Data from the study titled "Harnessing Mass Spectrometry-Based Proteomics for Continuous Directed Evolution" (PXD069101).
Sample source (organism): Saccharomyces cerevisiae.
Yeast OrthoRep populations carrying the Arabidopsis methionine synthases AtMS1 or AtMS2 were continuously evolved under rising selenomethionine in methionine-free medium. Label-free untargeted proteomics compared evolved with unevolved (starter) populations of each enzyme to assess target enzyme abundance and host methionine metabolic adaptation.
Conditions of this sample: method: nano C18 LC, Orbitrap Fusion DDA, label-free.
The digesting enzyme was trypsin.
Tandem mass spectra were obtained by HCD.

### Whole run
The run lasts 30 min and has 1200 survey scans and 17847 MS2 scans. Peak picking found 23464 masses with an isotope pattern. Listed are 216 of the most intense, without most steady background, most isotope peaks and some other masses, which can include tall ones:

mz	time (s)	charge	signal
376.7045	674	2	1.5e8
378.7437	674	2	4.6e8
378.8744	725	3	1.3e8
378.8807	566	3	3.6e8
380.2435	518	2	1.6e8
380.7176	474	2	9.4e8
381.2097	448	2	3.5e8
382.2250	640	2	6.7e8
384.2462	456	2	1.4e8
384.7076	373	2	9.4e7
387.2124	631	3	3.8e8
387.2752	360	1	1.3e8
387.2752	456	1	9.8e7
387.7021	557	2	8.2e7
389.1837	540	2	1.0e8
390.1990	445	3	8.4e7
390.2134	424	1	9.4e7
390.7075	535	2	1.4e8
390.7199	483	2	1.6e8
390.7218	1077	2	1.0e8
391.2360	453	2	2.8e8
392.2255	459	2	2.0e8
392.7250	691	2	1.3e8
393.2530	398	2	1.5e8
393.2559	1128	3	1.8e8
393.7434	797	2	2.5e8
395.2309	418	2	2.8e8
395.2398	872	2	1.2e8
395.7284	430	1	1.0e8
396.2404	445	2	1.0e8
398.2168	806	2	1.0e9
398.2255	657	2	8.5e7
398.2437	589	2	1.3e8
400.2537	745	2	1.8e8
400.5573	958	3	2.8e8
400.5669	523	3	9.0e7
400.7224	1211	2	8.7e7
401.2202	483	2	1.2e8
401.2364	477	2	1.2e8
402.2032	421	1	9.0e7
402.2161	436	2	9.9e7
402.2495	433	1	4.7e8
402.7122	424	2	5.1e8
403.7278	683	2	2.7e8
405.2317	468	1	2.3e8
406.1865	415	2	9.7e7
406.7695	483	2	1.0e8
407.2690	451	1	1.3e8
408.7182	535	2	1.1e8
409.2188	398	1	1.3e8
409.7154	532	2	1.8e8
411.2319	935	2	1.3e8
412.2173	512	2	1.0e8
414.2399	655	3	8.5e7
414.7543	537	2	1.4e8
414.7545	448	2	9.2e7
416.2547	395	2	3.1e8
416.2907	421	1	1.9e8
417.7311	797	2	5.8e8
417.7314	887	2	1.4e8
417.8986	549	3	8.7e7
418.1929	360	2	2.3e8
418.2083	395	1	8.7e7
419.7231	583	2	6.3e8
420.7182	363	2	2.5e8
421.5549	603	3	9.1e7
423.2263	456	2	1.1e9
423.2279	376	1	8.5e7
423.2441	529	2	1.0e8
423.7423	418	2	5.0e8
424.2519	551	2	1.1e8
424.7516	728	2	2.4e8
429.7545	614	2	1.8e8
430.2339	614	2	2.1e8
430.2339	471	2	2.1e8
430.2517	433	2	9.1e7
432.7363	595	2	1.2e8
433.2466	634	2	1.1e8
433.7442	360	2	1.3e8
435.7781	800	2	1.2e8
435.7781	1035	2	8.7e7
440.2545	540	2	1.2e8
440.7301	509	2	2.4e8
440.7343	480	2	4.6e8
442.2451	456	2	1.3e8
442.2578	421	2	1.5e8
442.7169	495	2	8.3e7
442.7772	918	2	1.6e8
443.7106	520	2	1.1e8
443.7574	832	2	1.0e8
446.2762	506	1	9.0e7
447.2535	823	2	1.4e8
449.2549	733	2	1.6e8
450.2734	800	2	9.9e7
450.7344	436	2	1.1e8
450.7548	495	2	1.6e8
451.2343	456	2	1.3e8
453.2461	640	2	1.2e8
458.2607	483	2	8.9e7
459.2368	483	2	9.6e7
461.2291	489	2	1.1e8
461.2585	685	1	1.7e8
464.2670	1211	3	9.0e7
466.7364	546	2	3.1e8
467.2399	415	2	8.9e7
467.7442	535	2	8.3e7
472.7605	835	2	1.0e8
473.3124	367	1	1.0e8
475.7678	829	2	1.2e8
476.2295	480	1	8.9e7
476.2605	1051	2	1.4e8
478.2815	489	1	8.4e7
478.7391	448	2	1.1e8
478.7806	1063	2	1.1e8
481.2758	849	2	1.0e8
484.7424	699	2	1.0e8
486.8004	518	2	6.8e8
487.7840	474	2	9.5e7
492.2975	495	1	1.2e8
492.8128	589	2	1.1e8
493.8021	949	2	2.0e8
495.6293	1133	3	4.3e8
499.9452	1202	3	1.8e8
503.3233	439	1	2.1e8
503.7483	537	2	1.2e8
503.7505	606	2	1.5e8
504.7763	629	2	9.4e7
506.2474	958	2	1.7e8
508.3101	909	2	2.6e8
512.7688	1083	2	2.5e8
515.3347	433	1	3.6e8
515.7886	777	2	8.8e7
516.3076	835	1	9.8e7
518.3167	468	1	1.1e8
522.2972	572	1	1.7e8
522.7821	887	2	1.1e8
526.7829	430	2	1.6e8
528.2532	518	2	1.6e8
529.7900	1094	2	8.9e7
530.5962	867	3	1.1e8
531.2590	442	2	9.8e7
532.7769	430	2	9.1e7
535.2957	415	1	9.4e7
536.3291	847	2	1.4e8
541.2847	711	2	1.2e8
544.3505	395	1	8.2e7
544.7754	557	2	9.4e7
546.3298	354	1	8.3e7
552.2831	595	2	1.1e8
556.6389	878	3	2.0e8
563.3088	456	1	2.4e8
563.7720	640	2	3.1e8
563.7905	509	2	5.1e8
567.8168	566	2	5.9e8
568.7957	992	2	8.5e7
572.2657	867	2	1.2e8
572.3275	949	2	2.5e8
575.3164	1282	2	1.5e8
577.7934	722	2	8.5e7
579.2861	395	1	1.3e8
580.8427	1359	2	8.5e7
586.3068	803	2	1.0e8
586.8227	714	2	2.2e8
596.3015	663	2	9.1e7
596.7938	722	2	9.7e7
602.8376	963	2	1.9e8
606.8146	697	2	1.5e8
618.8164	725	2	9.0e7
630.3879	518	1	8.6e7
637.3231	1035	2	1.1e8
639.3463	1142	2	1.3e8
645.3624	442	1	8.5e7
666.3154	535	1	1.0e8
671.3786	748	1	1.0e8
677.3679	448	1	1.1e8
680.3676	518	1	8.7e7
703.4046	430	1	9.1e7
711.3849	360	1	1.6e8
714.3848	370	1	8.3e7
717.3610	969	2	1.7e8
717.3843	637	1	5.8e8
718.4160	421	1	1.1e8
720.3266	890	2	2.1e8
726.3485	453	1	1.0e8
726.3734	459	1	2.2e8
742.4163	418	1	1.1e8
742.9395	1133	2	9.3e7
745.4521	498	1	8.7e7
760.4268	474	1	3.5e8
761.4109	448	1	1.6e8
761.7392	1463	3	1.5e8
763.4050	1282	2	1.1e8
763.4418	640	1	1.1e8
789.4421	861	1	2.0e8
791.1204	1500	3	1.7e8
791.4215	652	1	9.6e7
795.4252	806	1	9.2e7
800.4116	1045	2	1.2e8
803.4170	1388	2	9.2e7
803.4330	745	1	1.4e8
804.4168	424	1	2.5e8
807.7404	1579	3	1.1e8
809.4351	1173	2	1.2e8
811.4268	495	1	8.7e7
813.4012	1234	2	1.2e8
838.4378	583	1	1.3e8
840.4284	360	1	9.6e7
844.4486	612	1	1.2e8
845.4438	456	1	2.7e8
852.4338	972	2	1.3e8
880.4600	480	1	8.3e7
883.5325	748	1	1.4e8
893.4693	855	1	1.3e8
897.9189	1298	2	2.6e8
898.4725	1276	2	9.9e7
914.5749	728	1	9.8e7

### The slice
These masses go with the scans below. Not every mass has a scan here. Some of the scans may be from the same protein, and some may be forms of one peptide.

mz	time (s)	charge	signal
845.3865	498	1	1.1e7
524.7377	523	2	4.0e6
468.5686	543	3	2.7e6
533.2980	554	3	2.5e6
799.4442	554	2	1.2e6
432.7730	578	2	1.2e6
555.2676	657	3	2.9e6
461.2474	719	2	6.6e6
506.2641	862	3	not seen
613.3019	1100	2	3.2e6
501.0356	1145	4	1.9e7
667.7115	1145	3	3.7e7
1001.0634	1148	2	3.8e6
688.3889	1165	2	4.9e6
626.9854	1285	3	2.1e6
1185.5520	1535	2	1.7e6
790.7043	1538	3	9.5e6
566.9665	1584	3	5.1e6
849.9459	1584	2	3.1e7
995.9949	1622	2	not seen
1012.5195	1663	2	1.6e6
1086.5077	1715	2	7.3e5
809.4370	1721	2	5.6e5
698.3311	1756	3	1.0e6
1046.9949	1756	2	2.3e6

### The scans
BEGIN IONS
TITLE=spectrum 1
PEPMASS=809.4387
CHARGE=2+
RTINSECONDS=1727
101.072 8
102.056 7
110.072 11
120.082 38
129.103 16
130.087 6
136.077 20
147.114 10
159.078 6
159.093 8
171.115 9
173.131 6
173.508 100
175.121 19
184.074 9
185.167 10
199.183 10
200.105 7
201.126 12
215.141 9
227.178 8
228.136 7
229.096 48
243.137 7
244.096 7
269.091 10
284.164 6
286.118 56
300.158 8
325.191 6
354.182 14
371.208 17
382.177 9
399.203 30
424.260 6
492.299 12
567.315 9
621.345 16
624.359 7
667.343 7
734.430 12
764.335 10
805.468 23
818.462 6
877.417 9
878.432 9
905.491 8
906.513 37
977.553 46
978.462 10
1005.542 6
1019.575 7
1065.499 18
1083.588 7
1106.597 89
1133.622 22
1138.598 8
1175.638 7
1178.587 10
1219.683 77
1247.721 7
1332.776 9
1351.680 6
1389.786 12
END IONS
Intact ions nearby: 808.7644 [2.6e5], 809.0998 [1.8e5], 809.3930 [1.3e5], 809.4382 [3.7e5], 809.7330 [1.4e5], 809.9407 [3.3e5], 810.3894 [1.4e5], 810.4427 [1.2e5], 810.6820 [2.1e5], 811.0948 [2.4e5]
Proposed peptide: NNGLIEATAIEAVFR (firm, 99%)
From: Nuclear cap-binding protein complex subunit 1 (STO1, P34160)
Peak annotations:
175.121 y1
492.299 y4
621.345 y5
734.430 y6
805.468 y7
906.513 y8
977.553 y9
1106.597 y10
1219.683 y11
1332.776 y12
1389.786 y13
229.096 b2
286.118 b3
399.203 b4
269.091 b3-NH3
382.177 b4-NH3
371.208 a4
171.115 internal GL
199.183 internal LI-CO
215.141 internal IE-CO
227.178 internal LI
243.137 internal IE
300.158 internal EAV
102.056 Imm-E
120.082 Imm-F
Looks chimeric with: TFIRPIYAGNIISTIEC[+57.0215]QAEK [z=3] - y1 147.114, y6 764.335, y7 877.417, y8 978.462, b9 1019.575, y9 1065.499, b10 1133.622, y10 1178.587

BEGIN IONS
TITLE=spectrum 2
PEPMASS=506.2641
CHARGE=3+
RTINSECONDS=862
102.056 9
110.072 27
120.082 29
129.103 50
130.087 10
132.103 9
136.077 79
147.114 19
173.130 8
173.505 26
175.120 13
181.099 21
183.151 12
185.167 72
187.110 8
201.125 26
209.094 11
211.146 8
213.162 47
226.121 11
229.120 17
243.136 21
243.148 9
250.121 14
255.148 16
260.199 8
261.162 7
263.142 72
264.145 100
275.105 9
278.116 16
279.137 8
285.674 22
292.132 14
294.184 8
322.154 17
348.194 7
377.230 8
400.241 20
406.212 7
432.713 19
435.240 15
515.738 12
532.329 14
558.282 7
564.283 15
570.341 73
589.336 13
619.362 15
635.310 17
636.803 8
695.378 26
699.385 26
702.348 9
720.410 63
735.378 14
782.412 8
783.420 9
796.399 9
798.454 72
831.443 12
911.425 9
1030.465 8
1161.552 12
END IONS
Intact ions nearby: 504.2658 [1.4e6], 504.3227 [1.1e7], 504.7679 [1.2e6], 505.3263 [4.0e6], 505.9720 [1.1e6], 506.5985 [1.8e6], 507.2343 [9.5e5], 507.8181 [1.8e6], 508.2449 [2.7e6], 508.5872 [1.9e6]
Proposed peptide: INKYESSPSHIEL (fair, 75%); alternatively none of these (speculative, 25%)
From: Large ribosomal subunit protein uL22A (RPL17A, P05740) (or a close relative), if the peptide is right
Peak annotations:
132.103 y1
695.378 y6
348.194 y6 2+
782.412 y7
1161.552 y10
702.348 y12 2+
735.378 b6
243.136 y2-H2O
102.056 Imm-E
110.072 Imm-H
136.077 Imm-Y

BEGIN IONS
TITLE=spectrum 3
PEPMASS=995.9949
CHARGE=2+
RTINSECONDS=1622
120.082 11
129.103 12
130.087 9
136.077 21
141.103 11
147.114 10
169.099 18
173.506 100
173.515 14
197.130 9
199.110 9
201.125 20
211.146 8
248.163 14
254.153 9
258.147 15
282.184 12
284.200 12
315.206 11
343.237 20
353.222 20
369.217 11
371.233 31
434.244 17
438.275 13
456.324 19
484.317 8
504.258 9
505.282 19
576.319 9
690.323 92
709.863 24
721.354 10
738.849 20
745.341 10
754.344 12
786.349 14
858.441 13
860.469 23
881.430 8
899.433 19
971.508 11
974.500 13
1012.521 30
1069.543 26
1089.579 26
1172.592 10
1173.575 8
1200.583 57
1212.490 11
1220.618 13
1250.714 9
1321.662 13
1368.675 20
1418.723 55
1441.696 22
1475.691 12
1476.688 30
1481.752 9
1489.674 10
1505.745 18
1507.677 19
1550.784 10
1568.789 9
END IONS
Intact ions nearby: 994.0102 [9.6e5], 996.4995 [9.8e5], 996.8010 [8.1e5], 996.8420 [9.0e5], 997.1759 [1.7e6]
Proposed peptide: GM[+15.9949]PALSPTMTQGNLAAWTK (good, 95%)
From: Dihydrolipoyllysine-residue acetyltransferase component of pyruvate dehydrogenase complex, mitochondrial (LAT1, P12695)
Peak annotations:
147.114 y1
248.163 y2
434.244 y3
505.282 y4
576.319 y5
860.469 y8
1089.579 y10
1220.618 y11
1321.662 y12
1418.723 y13
709.863 y13 2+
1505.745 y14
129.103 y1-H2O
130.087 y1-NH3
971.508 y9-NH3
282.184 internal PAL
369.217 internal PALS

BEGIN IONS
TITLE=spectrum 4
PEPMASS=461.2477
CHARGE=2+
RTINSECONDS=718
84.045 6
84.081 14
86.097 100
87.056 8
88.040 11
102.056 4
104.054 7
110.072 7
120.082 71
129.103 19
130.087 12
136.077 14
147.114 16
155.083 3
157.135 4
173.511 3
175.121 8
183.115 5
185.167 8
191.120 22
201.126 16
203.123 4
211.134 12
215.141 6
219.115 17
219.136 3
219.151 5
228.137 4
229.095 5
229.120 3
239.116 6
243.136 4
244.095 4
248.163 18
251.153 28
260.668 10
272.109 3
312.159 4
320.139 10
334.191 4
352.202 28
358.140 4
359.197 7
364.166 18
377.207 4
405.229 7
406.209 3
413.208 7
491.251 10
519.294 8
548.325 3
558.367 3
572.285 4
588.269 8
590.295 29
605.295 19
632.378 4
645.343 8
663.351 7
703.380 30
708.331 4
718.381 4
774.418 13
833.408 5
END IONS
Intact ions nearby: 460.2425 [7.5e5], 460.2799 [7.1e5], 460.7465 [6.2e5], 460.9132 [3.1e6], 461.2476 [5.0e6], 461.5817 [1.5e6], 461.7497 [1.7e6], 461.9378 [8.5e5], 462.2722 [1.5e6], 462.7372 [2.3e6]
Proposed peptide: FAIENATR (firm, 98%)
From: Pre-rRNA-processing protein PNO1 (PNO1, Q99216)
Peak annotations:
175.121 y1
590.295 y5
703.380 y6
774.418 y7
219.115 b2
572.285 y5-H2O
191.120 a2
84.045 Imm-E-H2O
86.097 Imm-L/I
87.056 Imm-N
102.056 Imm-E
120.082 Imm-F

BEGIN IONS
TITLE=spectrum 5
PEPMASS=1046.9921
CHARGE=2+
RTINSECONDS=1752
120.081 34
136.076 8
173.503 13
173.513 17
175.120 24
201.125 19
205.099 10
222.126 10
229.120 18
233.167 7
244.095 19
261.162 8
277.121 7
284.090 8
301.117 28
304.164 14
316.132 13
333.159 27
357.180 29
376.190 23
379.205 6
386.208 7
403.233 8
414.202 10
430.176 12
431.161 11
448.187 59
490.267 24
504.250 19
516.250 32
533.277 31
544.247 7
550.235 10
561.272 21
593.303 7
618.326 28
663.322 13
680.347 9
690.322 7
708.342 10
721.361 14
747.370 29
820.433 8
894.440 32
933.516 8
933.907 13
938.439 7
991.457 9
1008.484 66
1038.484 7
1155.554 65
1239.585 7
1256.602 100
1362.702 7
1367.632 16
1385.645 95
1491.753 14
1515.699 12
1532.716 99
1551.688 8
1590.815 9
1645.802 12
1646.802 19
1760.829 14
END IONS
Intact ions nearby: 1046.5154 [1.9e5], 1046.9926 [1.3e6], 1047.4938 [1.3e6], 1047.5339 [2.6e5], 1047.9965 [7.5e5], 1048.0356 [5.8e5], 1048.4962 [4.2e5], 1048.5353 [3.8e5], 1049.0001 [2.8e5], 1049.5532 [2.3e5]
Proposed peptide: FGQDLFETFNFEQSVER (firm, 99%)
From: Argininosuccinate lyase (ARG4, P04076)
Peak annotations:
175.120 y1
304.164 y2
403.233 y3
490.267 y4
618.326 y5
747.370 y6
894.440 y7
1008.484 y8
1155.554 y9
1256.602 y10
1385.645 y11
1532.716 y12
1645.802 y13
1760.829 y14
205.099 b2
333.159 b3
448.187 b4
561.272 b5
708.342 b6
938.439 b8
386.208 y3-NH3
991.457 y8-NH3
1239.585 y10-NH3
1367.632 y11-H2O
1515.699 y12-NH3
316.132 b3-NH3
430.176 b4-H2O
431.161 b4-NH3
544.247 b5-NH3
533.277 a5
680.347 a6
1038.484 precursor-NH3 2+
201.125 internal DL-CO
229.120 internal DL
233.167 internal LF-CO
244.095 internal QD
261.162 internal LF
277.121 internal FE
301.117 internal GQD
357.180 internal QDL
376.190 internal DLF
414.202 internal GQDL
504.250 internal QDLF
120.081 Imm-F
1646.802 y13 M+1

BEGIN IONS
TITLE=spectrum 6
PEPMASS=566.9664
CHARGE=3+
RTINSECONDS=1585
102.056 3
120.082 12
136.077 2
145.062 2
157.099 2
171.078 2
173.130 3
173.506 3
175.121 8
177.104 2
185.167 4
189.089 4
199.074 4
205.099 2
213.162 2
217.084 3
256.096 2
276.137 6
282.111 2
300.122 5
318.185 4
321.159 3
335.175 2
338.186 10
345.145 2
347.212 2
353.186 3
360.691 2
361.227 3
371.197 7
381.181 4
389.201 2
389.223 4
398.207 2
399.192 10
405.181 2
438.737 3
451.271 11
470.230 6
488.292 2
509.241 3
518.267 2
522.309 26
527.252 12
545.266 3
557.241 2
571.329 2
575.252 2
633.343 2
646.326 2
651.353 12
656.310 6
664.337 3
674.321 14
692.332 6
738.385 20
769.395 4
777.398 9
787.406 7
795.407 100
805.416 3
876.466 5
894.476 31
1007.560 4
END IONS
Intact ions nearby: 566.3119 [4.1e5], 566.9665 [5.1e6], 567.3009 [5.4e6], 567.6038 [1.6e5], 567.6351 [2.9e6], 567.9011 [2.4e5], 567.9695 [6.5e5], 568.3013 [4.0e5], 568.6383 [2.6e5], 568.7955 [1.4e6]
Proposed peptide: ESTVAGFLVGSEALYR (firm, 99%)
From: Glucan 1,3-beta-glucosidase (BGL2, P15703)
Peak annotations:
175.121 y1
338.186 y2
451.271 y3
522.309 y4
651.353 y5
738.385 y6
795.407 y7
398.207 y7 2+
894.476 y8
1007.560 y9
217.084 b2
545.266 b6
692.332 b7
805.416 b8
321.159 y2-NH3
633.343 y5-H2O
360.691 y6-H2O 2+
777.398 y7-H2O
389.201 y7-H2O 2+
876.466 y8-H2O
438.737 y8-H2O 2+
199.074 b2-H2O
300.122 b3-H2O
399.192 b4-H2O
470.230 b5-H2O
527.252 b6-H2O
674.321 b7-H2O
787.406 b8-H2O
102.056 a1
189.089 a2
664.337 a7
145.062 internal GS
157.099 internal VG
177.104 internal GF-CO
185.167 internal LV-CO
205.099 internal GF
213.162 internal LV
276.137 internal AGF
318.185 internal GFL
345.145 internal GSEA
389.223 internal AGFL
120.082 Imm-F
136.077 Imm-Y

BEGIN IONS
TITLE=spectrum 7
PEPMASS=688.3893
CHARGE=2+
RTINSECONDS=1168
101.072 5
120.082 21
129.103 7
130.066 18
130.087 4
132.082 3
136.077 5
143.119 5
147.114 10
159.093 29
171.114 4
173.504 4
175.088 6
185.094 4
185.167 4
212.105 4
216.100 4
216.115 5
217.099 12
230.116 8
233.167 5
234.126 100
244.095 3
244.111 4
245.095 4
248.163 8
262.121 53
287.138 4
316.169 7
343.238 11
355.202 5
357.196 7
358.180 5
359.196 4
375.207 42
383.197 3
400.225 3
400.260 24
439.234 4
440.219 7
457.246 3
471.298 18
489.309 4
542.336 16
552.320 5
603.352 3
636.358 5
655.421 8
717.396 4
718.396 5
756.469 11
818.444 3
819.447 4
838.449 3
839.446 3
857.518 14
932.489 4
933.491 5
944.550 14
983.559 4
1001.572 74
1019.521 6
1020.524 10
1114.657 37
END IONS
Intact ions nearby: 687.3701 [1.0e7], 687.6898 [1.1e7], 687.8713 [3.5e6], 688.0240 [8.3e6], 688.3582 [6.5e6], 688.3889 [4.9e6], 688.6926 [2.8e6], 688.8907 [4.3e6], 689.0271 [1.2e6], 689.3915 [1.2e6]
Proposed peptide: NFLGSTTLAAGPVK (firm, 99%)
From: D-arabinono-1,4-lactone oxidase (ALO1, P54783)
Peak annotations:
147.114 y1
343.238 y3
400.260 y4
471.298 y5
542.336 y6
655.421 y7
756.469 y8
857.518 y9
944.550 y10
1001.572 y11
1114.657 y12
262.121 b2
375.207 b3
129.103 y1-H2O
130.087 y1-NH3
983.559 y11-H2O
244.111 b2-H2O
245.095 b2-NH3
357.196 b3-H2O
358.180 b3-NH3
234.126 a2
143.119 internal LG-CO
171.114 internal LG
359.196 internal LGST
120.082 Imm-F

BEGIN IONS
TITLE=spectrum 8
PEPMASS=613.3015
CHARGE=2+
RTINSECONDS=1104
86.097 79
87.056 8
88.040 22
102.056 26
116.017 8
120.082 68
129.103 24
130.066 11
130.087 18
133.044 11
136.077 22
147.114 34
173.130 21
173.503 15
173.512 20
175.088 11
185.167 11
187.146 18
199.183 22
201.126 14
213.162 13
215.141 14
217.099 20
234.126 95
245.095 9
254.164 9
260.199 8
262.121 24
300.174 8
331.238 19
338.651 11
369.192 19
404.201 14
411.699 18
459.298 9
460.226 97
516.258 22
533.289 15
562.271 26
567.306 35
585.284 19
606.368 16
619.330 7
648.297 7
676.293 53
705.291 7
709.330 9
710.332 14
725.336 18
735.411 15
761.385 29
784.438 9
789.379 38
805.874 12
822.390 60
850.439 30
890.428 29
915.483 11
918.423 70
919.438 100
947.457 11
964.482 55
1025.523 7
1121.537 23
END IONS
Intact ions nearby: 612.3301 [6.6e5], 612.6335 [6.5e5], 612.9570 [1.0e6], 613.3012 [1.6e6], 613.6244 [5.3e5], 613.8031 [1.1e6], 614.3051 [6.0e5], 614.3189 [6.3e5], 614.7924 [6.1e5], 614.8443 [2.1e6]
Proposed peptide: NFNDEFQAIK (firm, 99%)
From: Clustered mitochondria protein 1 (CLU1, Q03690)
Peak annotations:
147.114 y1
260.199 y2
331.238 y3
459.298 y4
606.368 y5
735.411 y6
850.439 y7
964.482 y8
262.121 b2
129.103 y1-H2O
130.087 y1-NH3
947.457 y8-NH3
245.095 b2-NH3
87.056 a1
234.126 a2
86.097 Imm-L/I
88.040 Imm-D
102.056 Imm-E
120.082 Imm-F

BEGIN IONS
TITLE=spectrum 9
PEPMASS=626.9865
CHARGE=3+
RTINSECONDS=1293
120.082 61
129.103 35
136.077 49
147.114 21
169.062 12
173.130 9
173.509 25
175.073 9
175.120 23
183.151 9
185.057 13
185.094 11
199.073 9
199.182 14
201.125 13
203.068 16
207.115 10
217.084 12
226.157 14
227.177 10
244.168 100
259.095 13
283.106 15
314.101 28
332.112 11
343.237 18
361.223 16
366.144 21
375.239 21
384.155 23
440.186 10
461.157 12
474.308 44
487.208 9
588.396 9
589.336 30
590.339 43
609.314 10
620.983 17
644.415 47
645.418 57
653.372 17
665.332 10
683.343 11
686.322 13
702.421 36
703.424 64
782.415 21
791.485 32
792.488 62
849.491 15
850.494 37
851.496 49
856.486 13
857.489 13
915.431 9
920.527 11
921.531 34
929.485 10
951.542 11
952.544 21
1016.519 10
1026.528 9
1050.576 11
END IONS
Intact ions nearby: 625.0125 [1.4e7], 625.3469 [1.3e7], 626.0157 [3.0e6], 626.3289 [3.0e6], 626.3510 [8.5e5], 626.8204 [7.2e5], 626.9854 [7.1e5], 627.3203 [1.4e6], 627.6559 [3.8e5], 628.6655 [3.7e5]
Proposed peptide: QTSGKPTYSFEYFVPK (good, 90%)
From: Methylenetetrahydrofolate reductase 2 (MET13, P53128)
Peak annotations:
147.114 y1
244.168 y2
343.237 y3
653.372 y5
782.415 y6
929.485 y7
1016.519 y8
129.103 y1-H2O
226.157 y2-H2O
683.343 b7-NH3
686.322 b12-H2O 2+
620.983 precursor-H2O 3+
440.186 internal FEY
120.082 Imm-F
136.077 Imm-Y

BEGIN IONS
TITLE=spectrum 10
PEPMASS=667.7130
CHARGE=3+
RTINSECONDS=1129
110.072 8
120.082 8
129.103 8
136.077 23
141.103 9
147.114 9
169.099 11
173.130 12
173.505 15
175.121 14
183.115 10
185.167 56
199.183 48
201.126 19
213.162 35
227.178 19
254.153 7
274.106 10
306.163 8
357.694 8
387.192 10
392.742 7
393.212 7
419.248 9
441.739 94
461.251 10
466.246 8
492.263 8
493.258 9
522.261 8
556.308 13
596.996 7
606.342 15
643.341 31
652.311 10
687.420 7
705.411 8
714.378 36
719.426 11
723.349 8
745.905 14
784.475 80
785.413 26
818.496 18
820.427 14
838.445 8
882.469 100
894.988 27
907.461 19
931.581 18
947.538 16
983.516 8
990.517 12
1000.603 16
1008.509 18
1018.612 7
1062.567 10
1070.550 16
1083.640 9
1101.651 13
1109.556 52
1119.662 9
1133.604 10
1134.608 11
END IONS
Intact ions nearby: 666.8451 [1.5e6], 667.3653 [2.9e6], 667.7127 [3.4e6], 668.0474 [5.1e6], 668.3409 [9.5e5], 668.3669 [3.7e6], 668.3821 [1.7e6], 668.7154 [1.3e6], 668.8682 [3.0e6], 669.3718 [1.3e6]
Proposed peptide: LVIGQHGLLSTPAASHIMR (firm, 99%)
From: Phosphoglucomutase 2 (PGM2, P37012)
Peak annotations:
175.121 y1
306.163 y2
419.248 y3
556.308 y4
643.341 y5
714.378 y6
357.694 y6 2+
785.413 y7
393.212 y7 2+
882.469 y8
441.739 y8 2+
983.516 y9
492.263 y9 2+
1070.550 y10
745.905 y14 2+
838.445 y16 2+
894.988 y17 2+
596.996 y17 3+
213.162 b2
705.411 b7
818.496 b8
931.581 b9
1018.612 b10
1119.662 b11
1000.603 b10-H2O
1101.651 b11-H2O
185.167 a2
141.103 internal PA-CO
169.099 internal PA
173.130 internal LS-CO
183.115 internal LS-H2O
199.183 internal LL-CO
201.126 internal LS
227.178 internal LL
110.072 Imm-H

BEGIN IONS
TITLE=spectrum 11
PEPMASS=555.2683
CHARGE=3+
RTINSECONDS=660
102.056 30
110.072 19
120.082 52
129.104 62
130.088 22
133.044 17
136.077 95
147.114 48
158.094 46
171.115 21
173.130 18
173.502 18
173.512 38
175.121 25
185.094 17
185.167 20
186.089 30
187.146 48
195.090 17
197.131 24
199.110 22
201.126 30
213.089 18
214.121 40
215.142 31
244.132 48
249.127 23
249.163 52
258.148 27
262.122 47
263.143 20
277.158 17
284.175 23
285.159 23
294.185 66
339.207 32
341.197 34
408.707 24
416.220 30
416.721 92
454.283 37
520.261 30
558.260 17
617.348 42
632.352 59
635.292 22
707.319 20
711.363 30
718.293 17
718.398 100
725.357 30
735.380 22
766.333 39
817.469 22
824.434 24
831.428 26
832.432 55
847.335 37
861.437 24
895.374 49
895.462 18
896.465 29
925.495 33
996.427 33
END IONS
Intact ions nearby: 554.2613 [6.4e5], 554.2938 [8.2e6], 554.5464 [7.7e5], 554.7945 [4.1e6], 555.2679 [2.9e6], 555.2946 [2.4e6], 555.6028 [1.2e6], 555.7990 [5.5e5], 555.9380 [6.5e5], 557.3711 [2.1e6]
Proposed peptide: TPNSGTC[+57.0215]EVTYIGHK (firm, 99%)
From: General transcriptional corepressor TUP1 (TUP1, P16649)
Peak annotations:
147.114 y1
284.175 y2
341.197 y3
454.283 y4
617.348 y5
718.398 y6
817.469 y7
199.110 b2
558.260 b6
718.293 b7
847.335 b8
129.104 y1-H2O
130.088 y1-NH3
171.115 a2
285.159 a3
102.056 Imm-E
110.072 Imm-H
133.044 Imm-C(cam)
136.077 Imm-Y

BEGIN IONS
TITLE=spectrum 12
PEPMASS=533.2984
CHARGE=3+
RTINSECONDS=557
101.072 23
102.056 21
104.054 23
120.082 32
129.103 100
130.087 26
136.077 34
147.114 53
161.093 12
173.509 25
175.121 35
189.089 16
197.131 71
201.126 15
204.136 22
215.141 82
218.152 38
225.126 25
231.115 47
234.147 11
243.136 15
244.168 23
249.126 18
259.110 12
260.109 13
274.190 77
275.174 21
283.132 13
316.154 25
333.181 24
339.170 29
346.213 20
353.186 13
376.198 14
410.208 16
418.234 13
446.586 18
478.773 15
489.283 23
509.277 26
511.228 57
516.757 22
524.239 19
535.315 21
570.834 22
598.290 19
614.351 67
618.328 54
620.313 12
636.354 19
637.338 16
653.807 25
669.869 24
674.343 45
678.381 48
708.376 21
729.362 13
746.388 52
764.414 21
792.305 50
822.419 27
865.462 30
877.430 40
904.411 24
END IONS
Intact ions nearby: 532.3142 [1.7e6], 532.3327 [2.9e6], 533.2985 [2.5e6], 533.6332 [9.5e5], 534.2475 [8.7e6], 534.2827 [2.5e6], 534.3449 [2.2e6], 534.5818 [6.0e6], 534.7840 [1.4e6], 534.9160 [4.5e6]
Proposed peptide: EIQSAIRPAGQATQK (firm, 99%)
From: Large ribosomal subunit protein uL4A (RPL4A, P10664) (or a close relative)
Peak annotations:
147.114 y1
275.174 y2
478.773 y9 2+
535.315 y10 2+
570.834 y11 2+
614.351 y12 2+
678.381 y13 2+
243.136 b2
129.103 y1-H2O
130.087 y1-NH3
669.869 y13-NH3 2+
225.126 b2-H2O
353.186 b3-H2O
102.056 a1
215.141 a2
101.072 Imm-Q

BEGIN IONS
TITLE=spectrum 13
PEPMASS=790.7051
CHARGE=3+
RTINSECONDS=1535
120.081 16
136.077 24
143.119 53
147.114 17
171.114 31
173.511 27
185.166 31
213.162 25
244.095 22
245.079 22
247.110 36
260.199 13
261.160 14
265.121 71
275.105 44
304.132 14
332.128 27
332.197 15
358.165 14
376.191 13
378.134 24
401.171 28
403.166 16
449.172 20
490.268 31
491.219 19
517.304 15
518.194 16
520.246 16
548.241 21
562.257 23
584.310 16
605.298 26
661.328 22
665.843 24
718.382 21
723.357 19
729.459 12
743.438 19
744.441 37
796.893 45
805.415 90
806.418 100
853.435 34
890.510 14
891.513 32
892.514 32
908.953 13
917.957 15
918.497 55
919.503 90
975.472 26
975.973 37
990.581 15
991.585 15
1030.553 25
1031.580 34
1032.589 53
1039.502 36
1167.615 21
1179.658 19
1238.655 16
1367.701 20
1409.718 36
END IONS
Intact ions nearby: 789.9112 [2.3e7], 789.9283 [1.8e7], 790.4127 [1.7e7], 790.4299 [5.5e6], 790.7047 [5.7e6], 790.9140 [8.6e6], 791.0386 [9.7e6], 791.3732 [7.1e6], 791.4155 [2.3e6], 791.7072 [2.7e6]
Proposed peptide: EYGADELFDYHDADVIEQIK (firm, 99%)
From: Uncharacterized protein YNL134C (YNL134C, P53912)
Peak annotations:
147.114 y1
260.199 y2
517.304 y4
729.459 y6
1030.553 y9
1167.615 y10
584.310 y10 2+
665.843 y11 2+
723.357 y12 2+
796.893 y13 2+
853.435 y14 2+
917.957 y15 2+
975.472 y16 2+
1039.502 y18 2+
908.953 y15-H2O 2+
275.105 b2-H2O
332.128 b3-H2O
403.166 b4-H2O
518.194 b5-H2O
265.121 a2
244.095 internal GAD
358.165 internal DEL
376.191 internal LFD
401.171 internal DADV
120.081 Imm-F
136.077 Imm-Y
975.973 y16 2+ M+1

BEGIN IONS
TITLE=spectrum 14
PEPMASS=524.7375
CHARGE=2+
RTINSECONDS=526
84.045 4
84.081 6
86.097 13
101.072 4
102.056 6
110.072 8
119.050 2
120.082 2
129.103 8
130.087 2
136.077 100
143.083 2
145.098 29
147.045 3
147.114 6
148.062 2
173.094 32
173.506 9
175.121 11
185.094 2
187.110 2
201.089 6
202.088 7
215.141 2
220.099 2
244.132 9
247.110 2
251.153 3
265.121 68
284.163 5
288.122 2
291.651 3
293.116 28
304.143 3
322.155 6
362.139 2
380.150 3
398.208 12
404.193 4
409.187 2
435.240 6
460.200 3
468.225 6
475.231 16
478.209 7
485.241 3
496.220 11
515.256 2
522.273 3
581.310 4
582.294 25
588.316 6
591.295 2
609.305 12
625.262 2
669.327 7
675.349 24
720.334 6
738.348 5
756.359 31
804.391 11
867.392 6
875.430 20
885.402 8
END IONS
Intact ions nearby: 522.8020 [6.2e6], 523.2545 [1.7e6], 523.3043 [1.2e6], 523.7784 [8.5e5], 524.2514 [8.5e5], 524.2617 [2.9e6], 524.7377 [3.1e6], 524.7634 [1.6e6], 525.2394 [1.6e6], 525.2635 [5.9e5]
Proposed peptide: YESSPSHIE (firm, 99%)
From: Large ribosomal subunit protein uL22A (RPL17A, P05740) (or a close relative)
Peak annotations:
148.062 y1
398.208 y3
485.241 y4
582.294 y5
291.651 y5 2+
669.327 y6
756.359 y7
885.402 y8
293.116 b2
380.150 b3
738.348 y7-H2O
867.392 y8-H2O
362.139 b3-H2O
265.121 a2
185.094 internal SP
251.153 internal HI
304.143 internal PSH-H2O
322.155 internal PSH
409.187 internal SPSH
435.240 internal PSHI
84.045 Imm-E-H2O
86.097 Imm-L/I
102.056 Imm-E
110.072 Imm-H
136.077 Imm-Y

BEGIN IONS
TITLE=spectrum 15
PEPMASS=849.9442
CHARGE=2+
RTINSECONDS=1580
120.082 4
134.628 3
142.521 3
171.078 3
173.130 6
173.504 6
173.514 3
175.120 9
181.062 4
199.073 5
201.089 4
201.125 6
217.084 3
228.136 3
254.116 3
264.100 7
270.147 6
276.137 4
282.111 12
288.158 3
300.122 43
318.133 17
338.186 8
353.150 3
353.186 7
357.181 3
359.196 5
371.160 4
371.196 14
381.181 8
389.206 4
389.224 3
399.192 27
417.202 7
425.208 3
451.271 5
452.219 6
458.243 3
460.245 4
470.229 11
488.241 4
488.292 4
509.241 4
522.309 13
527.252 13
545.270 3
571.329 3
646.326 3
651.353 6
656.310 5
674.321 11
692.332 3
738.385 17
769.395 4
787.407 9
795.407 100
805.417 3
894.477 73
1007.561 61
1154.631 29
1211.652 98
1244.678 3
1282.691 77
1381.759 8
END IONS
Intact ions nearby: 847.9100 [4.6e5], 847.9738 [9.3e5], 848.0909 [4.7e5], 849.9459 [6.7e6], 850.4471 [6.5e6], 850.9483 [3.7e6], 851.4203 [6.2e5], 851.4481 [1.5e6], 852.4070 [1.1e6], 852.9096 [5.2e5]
Same neutral mass as scan 6, in a different charge state and at about the same time. Recurring here: that scan's y2, y3, y4, y5, y6, y7, y8 and y9.
Proposed peptide: ESTVAGFLVGSEALYR (firm, 99%)
From: Glucan 1,3-beta-glucosidase (BGL2, P15703)
Peak annotations:
175.120 y1
338.186 y2
451.271 y3
522.309 y4
651.353 y5
738.385 y6
795.407 y7
894.477 y8
1007.561 y9
1154.631 y10
1211.652 y11
1282.691 y12
1381.759 y13
217.084 b2
318.133 b3
417.202 b4
488.241 b5
692.332 b7
805.417 b8
199.073 b2-H2O
300.122 b3-H2O
399.192 b4-H2O
470.229 b5-H2O
527.252 b6-H2O
674.321 b7-H2O
787.407 b8-H2O
389.206 a4
460.245 a5
173.130 internal TV-CO
201.089 internal EA
201.125 internal TV
228.136 internal VAG
270.147 internal STV-H2O
276.137 internal AGF
288.158 internal STV
359.196 internal STVA
389.224 internal AGFL
120.082 Imm-F

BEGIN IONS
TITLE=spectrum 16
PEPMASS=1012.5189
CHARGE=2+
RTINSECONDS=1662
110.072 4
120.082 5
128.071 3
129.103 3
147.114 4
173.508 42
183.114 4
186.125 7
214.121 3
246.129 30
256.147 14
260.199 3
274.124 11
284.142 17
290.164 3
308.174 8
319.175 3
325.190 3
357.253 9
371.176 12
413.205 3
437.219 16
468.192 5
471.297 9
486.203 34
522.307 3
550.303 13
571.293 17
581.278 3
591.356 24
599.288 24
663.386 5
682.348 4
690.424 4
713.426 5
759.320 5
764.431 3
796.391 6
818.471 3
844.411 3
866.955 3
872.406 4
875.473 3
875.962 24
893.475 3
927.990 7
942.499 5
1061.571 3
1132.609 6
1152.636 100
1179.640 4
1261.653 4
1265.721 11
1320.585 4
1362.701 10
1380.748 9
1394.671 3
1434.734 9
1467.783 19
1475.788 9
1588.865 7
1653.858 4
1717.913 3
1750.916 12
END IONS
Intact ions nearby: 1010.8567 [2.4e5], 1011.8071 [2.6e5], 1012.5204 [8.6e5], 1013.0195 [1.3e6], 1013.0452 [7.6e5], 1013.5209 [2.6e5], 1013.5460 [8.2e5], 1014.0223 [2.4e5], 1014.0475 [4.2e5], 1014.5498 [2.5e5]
Proposed peptide: C[+57.0215]LPWSDIPINDEINPIK (firm, 99%)
From: Methylenetetrahydrofolate reductase 2 (MET13, P53128)
Peak annotations:
147.114 y1
260.199 y2
357.253 y3
471.297 y4
713.426 y6
942.499 y8
1152.636 y10
1265.721 y11
1380.748 y12
1467.783 y13
1653.858 y14
1750.916 y15
875.962 y15 2+
274.124 b2
371.176 b3
759.320 b6
872.406 b7
129.103 y1-H2O
866.955 y15-H2O 2+
246.129 a2
844.411 a7
256.147 internal PW-CO
284.142 internal PW
325.190 internal PIN
413.205 internal SDIP
486.203 internal PWSD
599.288 internal PWSDI
682.348 internal PINDEI

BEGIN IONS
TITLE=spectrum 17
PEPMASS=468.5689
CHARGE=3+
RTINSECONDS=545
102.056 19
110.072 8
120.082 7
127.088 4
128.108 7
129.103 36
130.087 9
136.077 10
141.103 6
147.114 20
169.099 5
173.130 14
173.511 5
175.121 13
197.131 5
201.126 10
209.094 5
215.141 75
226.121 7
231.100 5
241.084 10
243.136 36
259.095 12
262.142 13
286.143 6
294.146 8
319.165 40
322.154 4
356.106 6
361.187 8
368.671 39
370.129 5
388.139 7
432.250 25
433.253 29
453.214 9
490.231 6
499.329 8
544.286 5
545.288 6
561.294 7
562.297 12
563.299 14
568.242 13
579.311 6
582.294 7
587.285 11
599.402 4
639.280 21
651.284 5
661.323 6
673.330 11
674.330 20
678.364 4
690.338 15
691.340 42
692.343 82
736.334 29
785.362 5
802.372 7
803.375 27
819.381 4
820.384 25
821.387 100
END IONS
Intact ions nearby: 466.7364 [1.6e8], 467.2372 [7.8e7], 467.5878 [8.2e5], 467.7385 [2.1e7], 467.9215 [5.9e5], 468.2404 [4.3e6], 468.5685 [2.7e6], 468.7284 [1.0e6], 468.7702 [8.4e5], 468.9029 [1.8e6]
Proposed peptide: INKYESSPSHIE (tentative, 50%); alternatively none of these (tentative, 50%)
From: Large ribosomal subunit protein uL22A (RPL17A, P05740) (or a close relative), if the peptide is right
Peak annotations:
582.294 y5
243.136 y2-H2O
102.056 Imm-E
110.072 Imm-H
136.077 Imm-Y

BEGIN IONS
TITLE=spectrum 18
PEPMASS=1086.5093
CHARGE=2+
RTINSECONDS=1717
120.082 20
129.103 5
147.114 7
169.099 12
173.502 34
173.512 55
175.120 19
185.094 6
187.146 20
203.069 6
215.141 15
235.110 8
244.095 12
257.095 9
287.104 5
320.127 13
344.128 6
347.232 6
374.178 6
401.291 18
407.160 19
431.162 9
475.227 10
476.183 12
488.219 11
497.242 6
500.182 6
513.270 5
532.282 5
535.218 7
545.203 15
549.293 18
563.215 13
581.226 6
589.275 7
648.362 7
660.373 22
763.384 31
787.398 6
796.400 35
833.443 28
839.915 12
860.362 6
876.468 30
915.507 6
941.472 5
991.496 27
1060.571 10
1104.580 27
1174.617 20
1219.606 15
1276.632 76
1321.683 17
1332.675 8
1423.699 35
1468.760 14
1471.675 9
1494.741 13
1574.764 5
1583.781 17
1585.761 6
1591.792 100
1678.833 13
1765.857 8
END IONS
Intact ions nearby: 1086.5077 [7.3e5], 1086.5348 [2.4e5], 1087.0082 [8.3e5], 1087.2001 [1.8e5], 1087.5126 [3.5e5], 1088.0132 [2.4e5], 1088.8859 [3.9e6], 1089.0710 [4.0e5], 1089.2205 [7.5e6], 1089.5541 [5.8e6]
Proposed peptide: FGDSSSPAFGDLDLCGSDLIR (firm, 99%)
From: Methylenetetrahydrofolate reductase 2 (MET13, P53128)
Peak annotations:
175.120 y1
401.291 y3
660.373 y6
763.384 y7
876.468 y8
991.496 y9
1104.580 y10
1219.606 y11
1276.632 y12
1423.699 y13
1494.741 y14
1591.792 y15
796.400 y15 2+
1678.833 y16
839.915 y16 2+
1765.857 y17
320.127 b3
407.160 b4
581.226 b6
1574.764 y15-NH3
787.398 y15-H2O 2+
476.183 b5-H2O
563.215 b6-H2O
169.099 internal PA
185.094 internal SP
203.069 internal DS
488.219 internal PAFGD
120.082 Imm-F

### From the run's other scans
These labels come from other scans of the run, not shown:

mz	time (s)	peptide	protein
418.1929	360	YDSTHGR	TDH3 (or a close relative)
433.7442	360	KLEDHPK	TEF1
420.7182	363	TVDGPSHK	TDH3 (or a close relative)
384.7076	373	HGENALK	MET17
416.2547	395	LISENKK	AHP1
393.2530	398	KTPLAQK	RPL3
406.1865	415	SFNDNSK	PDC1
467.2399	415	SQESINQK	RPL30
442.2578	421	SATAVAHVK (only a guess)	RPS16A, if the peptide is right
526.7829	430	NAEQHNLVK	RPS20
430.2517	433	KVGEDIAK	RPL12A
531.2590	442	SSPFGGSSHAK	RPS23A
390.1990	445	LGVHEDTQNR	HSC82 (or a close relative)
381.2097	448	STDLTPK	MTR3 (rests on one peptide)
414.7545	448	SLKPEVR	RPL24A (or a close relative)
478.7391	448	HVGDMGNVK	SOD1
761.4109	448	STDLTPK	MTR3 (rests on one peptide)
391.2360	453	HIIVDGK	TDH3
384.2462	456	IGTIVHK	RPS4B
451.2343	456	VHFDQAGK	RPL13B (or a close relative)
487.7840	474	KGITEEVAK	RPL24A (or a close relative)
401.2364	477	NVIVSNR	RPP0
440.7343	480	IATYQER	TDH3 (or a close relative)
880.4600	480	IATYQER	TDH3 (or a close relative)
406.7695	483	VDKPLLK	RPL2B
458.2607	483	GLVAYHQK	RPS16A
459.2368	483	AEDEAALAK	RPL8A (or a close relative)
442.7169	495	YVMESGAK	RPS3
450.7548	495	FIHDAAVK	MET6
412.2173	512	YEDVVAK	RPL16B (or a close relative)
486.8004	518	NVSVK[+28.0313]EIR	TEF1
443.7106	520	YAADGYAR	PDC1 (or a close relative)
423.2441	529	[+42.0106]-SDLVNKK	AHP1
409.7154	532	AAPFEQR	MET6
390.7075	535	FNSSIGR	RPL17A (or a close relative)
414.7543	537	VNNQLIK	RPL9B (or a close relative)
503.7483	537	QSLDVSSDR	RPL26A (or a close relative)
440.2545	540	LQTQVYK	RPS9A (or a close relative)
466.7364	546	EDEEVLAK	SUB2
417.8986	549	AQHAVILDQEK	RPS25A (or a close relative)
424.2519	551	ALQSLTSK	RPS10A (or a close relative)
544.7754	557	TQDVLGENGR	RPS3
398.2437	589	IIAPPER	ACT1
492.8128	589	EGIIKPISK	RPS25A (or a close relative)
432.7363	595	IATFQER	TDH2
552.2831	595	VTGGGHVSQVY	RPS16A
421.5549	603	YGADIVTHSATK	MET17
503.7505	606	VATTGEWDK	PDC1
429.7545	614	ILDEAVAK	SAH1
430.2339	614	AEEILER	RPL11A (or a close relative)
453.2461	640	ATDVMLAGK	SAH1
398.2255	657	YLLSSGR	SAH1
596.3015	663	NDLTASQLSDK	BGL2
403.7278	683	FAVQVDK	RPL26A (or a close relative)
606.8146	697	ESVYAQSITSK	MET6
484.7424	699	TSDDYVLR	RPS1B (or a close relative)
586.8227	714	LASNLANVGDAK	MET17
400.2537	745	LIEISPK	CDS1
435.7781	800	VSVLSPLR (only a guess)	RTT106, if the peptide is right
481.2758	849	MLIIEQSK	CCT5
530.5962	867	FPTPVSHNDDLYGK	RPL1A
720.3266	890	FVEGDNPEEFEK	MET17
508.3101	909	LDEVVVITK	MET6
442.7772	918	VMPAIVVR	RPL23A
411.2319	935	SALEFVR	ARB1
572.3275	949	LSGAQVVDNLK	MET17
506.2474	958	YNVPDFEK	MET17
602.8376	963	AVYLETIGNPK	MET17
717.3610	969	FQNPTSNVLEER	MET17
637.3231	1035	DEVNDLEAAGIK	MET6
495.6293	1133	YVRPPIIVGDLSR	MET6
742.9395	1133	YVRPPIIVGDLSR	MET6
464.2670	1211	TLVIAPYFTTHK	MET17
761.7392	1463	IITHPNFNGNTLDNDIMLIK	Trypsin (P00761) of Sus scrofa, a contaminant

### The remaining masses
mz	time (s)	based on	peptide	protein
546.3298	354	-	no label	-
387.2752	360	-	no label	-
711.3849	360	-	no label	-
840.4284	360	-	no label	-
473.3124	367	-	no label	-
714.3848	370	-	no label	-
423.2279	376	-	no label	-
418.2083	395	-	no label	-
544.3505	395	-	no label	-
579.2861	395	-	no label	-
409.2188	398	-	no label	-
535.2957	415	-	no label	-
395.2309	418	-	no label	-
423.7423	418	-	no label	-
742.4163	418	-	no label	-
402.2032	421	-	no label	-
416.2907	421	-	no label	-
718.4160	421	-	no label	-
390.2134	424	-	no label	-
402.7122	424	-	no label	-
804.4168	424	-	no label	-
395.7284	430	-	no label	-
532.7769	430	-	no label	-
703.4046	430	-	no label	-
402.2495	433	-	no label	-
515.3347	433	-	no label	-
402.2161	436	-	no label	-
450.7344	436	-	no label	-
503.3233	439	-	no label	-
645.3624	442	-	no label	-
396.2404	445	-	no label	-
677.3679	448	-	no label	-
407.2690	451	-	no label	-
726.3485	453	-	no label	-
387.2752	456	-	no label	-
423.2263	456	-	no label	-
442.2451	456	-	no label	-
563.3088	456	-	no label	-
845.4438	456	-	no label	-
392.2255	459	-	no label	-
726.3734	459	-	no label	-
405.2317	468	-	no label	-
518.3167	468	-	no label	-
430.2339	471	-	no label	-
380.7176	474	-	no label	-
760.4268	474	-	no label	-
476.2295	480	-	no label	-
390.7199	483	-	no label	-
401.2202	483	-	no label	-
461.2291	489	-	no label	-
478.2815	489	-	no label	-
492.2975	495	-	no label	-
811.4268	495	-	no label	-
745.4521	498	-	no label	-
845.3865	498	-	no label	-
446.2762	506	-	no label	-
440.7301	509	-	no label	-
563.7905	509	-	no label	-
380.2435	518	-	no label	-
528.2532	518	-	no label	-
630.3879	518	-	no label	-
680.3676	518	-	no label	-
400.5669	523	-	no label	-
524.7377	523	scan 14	YESSPSHIE	RPL17A (or a close relative)
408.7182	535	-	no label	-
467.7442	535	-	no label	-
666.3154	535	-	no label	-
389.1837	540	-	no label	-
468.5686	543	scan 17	INKYESSPSHIE (only a guess)	RPL17A (or a close relative), if the peptide is right
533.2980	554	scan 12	EIQSAIRPAGQATQK	RPL4A (or a close relative)
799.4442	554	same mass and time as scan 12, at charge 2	EIQSAIRPAGQATQK	RPL4A (or a close relative)
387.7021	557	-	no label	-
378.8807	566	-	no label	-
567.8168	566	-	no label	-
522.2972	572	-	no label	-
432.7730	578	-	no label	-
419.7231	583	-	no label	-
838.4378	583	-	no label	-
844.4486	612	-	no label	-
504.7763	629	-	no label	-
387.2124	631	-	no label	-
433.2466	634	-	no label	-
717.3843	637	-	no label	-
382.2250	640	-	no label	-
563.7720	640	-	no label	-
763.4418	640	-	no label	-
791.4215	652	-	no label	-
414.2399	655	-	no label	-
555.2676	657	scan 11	TPNSGTC[+57.0215]EVTYIGHK	TUP1
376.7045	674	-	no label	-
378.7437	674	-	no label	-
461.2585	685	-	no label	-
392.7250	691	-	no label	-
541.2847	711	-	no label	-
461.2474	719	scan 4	FAIENATR	PNO1
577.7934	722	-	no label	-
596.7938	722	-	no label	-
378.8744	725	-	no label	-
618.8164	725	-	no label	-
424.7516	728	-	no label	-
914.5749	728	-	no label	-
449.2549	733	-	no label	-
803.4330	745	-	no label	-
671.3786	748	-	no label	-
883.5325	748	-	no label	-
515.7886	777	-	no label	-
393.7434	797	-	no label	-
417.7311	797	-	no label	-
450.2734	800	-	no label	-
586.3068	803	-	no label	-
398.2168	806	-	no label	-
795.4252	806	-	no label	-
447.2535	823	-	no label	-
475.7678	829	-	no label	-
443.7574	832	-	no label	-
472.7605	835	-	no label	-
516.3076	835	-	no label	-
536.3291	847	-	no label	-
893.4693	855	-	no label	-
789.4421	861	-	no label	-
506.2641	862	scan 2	INKYESSPSHIEL (uncertain)	RPL17A (or a close relative), if the peptide is right
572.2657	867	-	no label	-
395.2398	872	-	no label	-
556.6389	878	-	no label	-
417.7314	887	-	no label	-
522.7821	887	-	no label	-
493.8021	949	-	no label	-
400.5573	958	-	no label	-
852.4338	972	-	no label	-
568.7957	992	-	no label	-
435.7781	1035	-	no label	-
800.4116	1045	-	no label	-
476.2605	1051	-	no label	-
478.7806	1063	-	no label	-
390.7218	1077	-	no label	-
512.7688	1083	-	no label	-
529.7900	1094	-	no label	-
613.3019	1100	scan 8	NFNDEFQAIK	CLU1
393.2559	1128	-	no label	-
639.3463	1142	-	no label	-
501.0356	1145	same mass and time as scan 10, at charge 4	LVIGQHGLLSTPAASHIMR	PGM2
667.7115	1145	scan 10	LVIGQHGLLSTPAASHIMR	PGM2
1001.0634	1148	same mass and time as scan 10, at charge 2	LVIGQHGLLSTPAASHIMR	PGM2
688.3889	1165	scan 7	NFLGSTTLAAGPVK	ALO1
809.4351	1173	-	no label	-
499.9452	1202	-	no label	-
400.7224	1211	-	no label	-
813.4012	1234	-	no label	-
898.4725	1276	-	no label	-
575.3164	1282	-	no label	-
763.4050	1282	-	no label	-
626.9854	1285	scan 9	QTSGKPTYSFEYFVPK	MET13
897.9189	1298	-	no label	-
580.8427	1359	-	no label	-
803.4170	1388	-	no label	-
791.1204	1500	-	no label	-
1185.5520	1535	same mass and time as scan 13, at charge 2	EYGADELFDYHDADVIEQIK	YNL134C
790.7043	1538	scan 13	EYGADELFDYHDADVIEQIK	YNL134C
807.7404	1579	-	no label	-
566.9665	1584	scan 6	ESTVAGFLVGSEALYR	BGL2
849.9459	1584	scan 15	ESTVAGFLVGSEALYR	BGL2
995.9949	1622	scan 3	GM[+15.9949]PALSPTMTQGNLAAWTK	LAT1
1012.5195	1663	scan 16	C[+57.0215]LPWSDIPINDEINPIK	MET13
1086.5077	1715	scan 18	FGDSSSPAFGDLDLCGSDLIR	MET13
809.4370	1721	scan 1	NNGLIEATAIEAVFR	STO1
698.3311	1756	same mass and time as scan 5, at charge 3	FGQDLFETFNFEQSVER	ARG4
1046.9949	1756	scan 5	FGQDLFETFNFEQSVER	ARG4

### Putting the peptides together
- Scans 9, 16 and 18: 3 peptides of Methylenetetrahydrofolate reductase 2 (MET13, P53128). These scans cover residues 12-27, 358-378 and 411-427 of its 600 residues.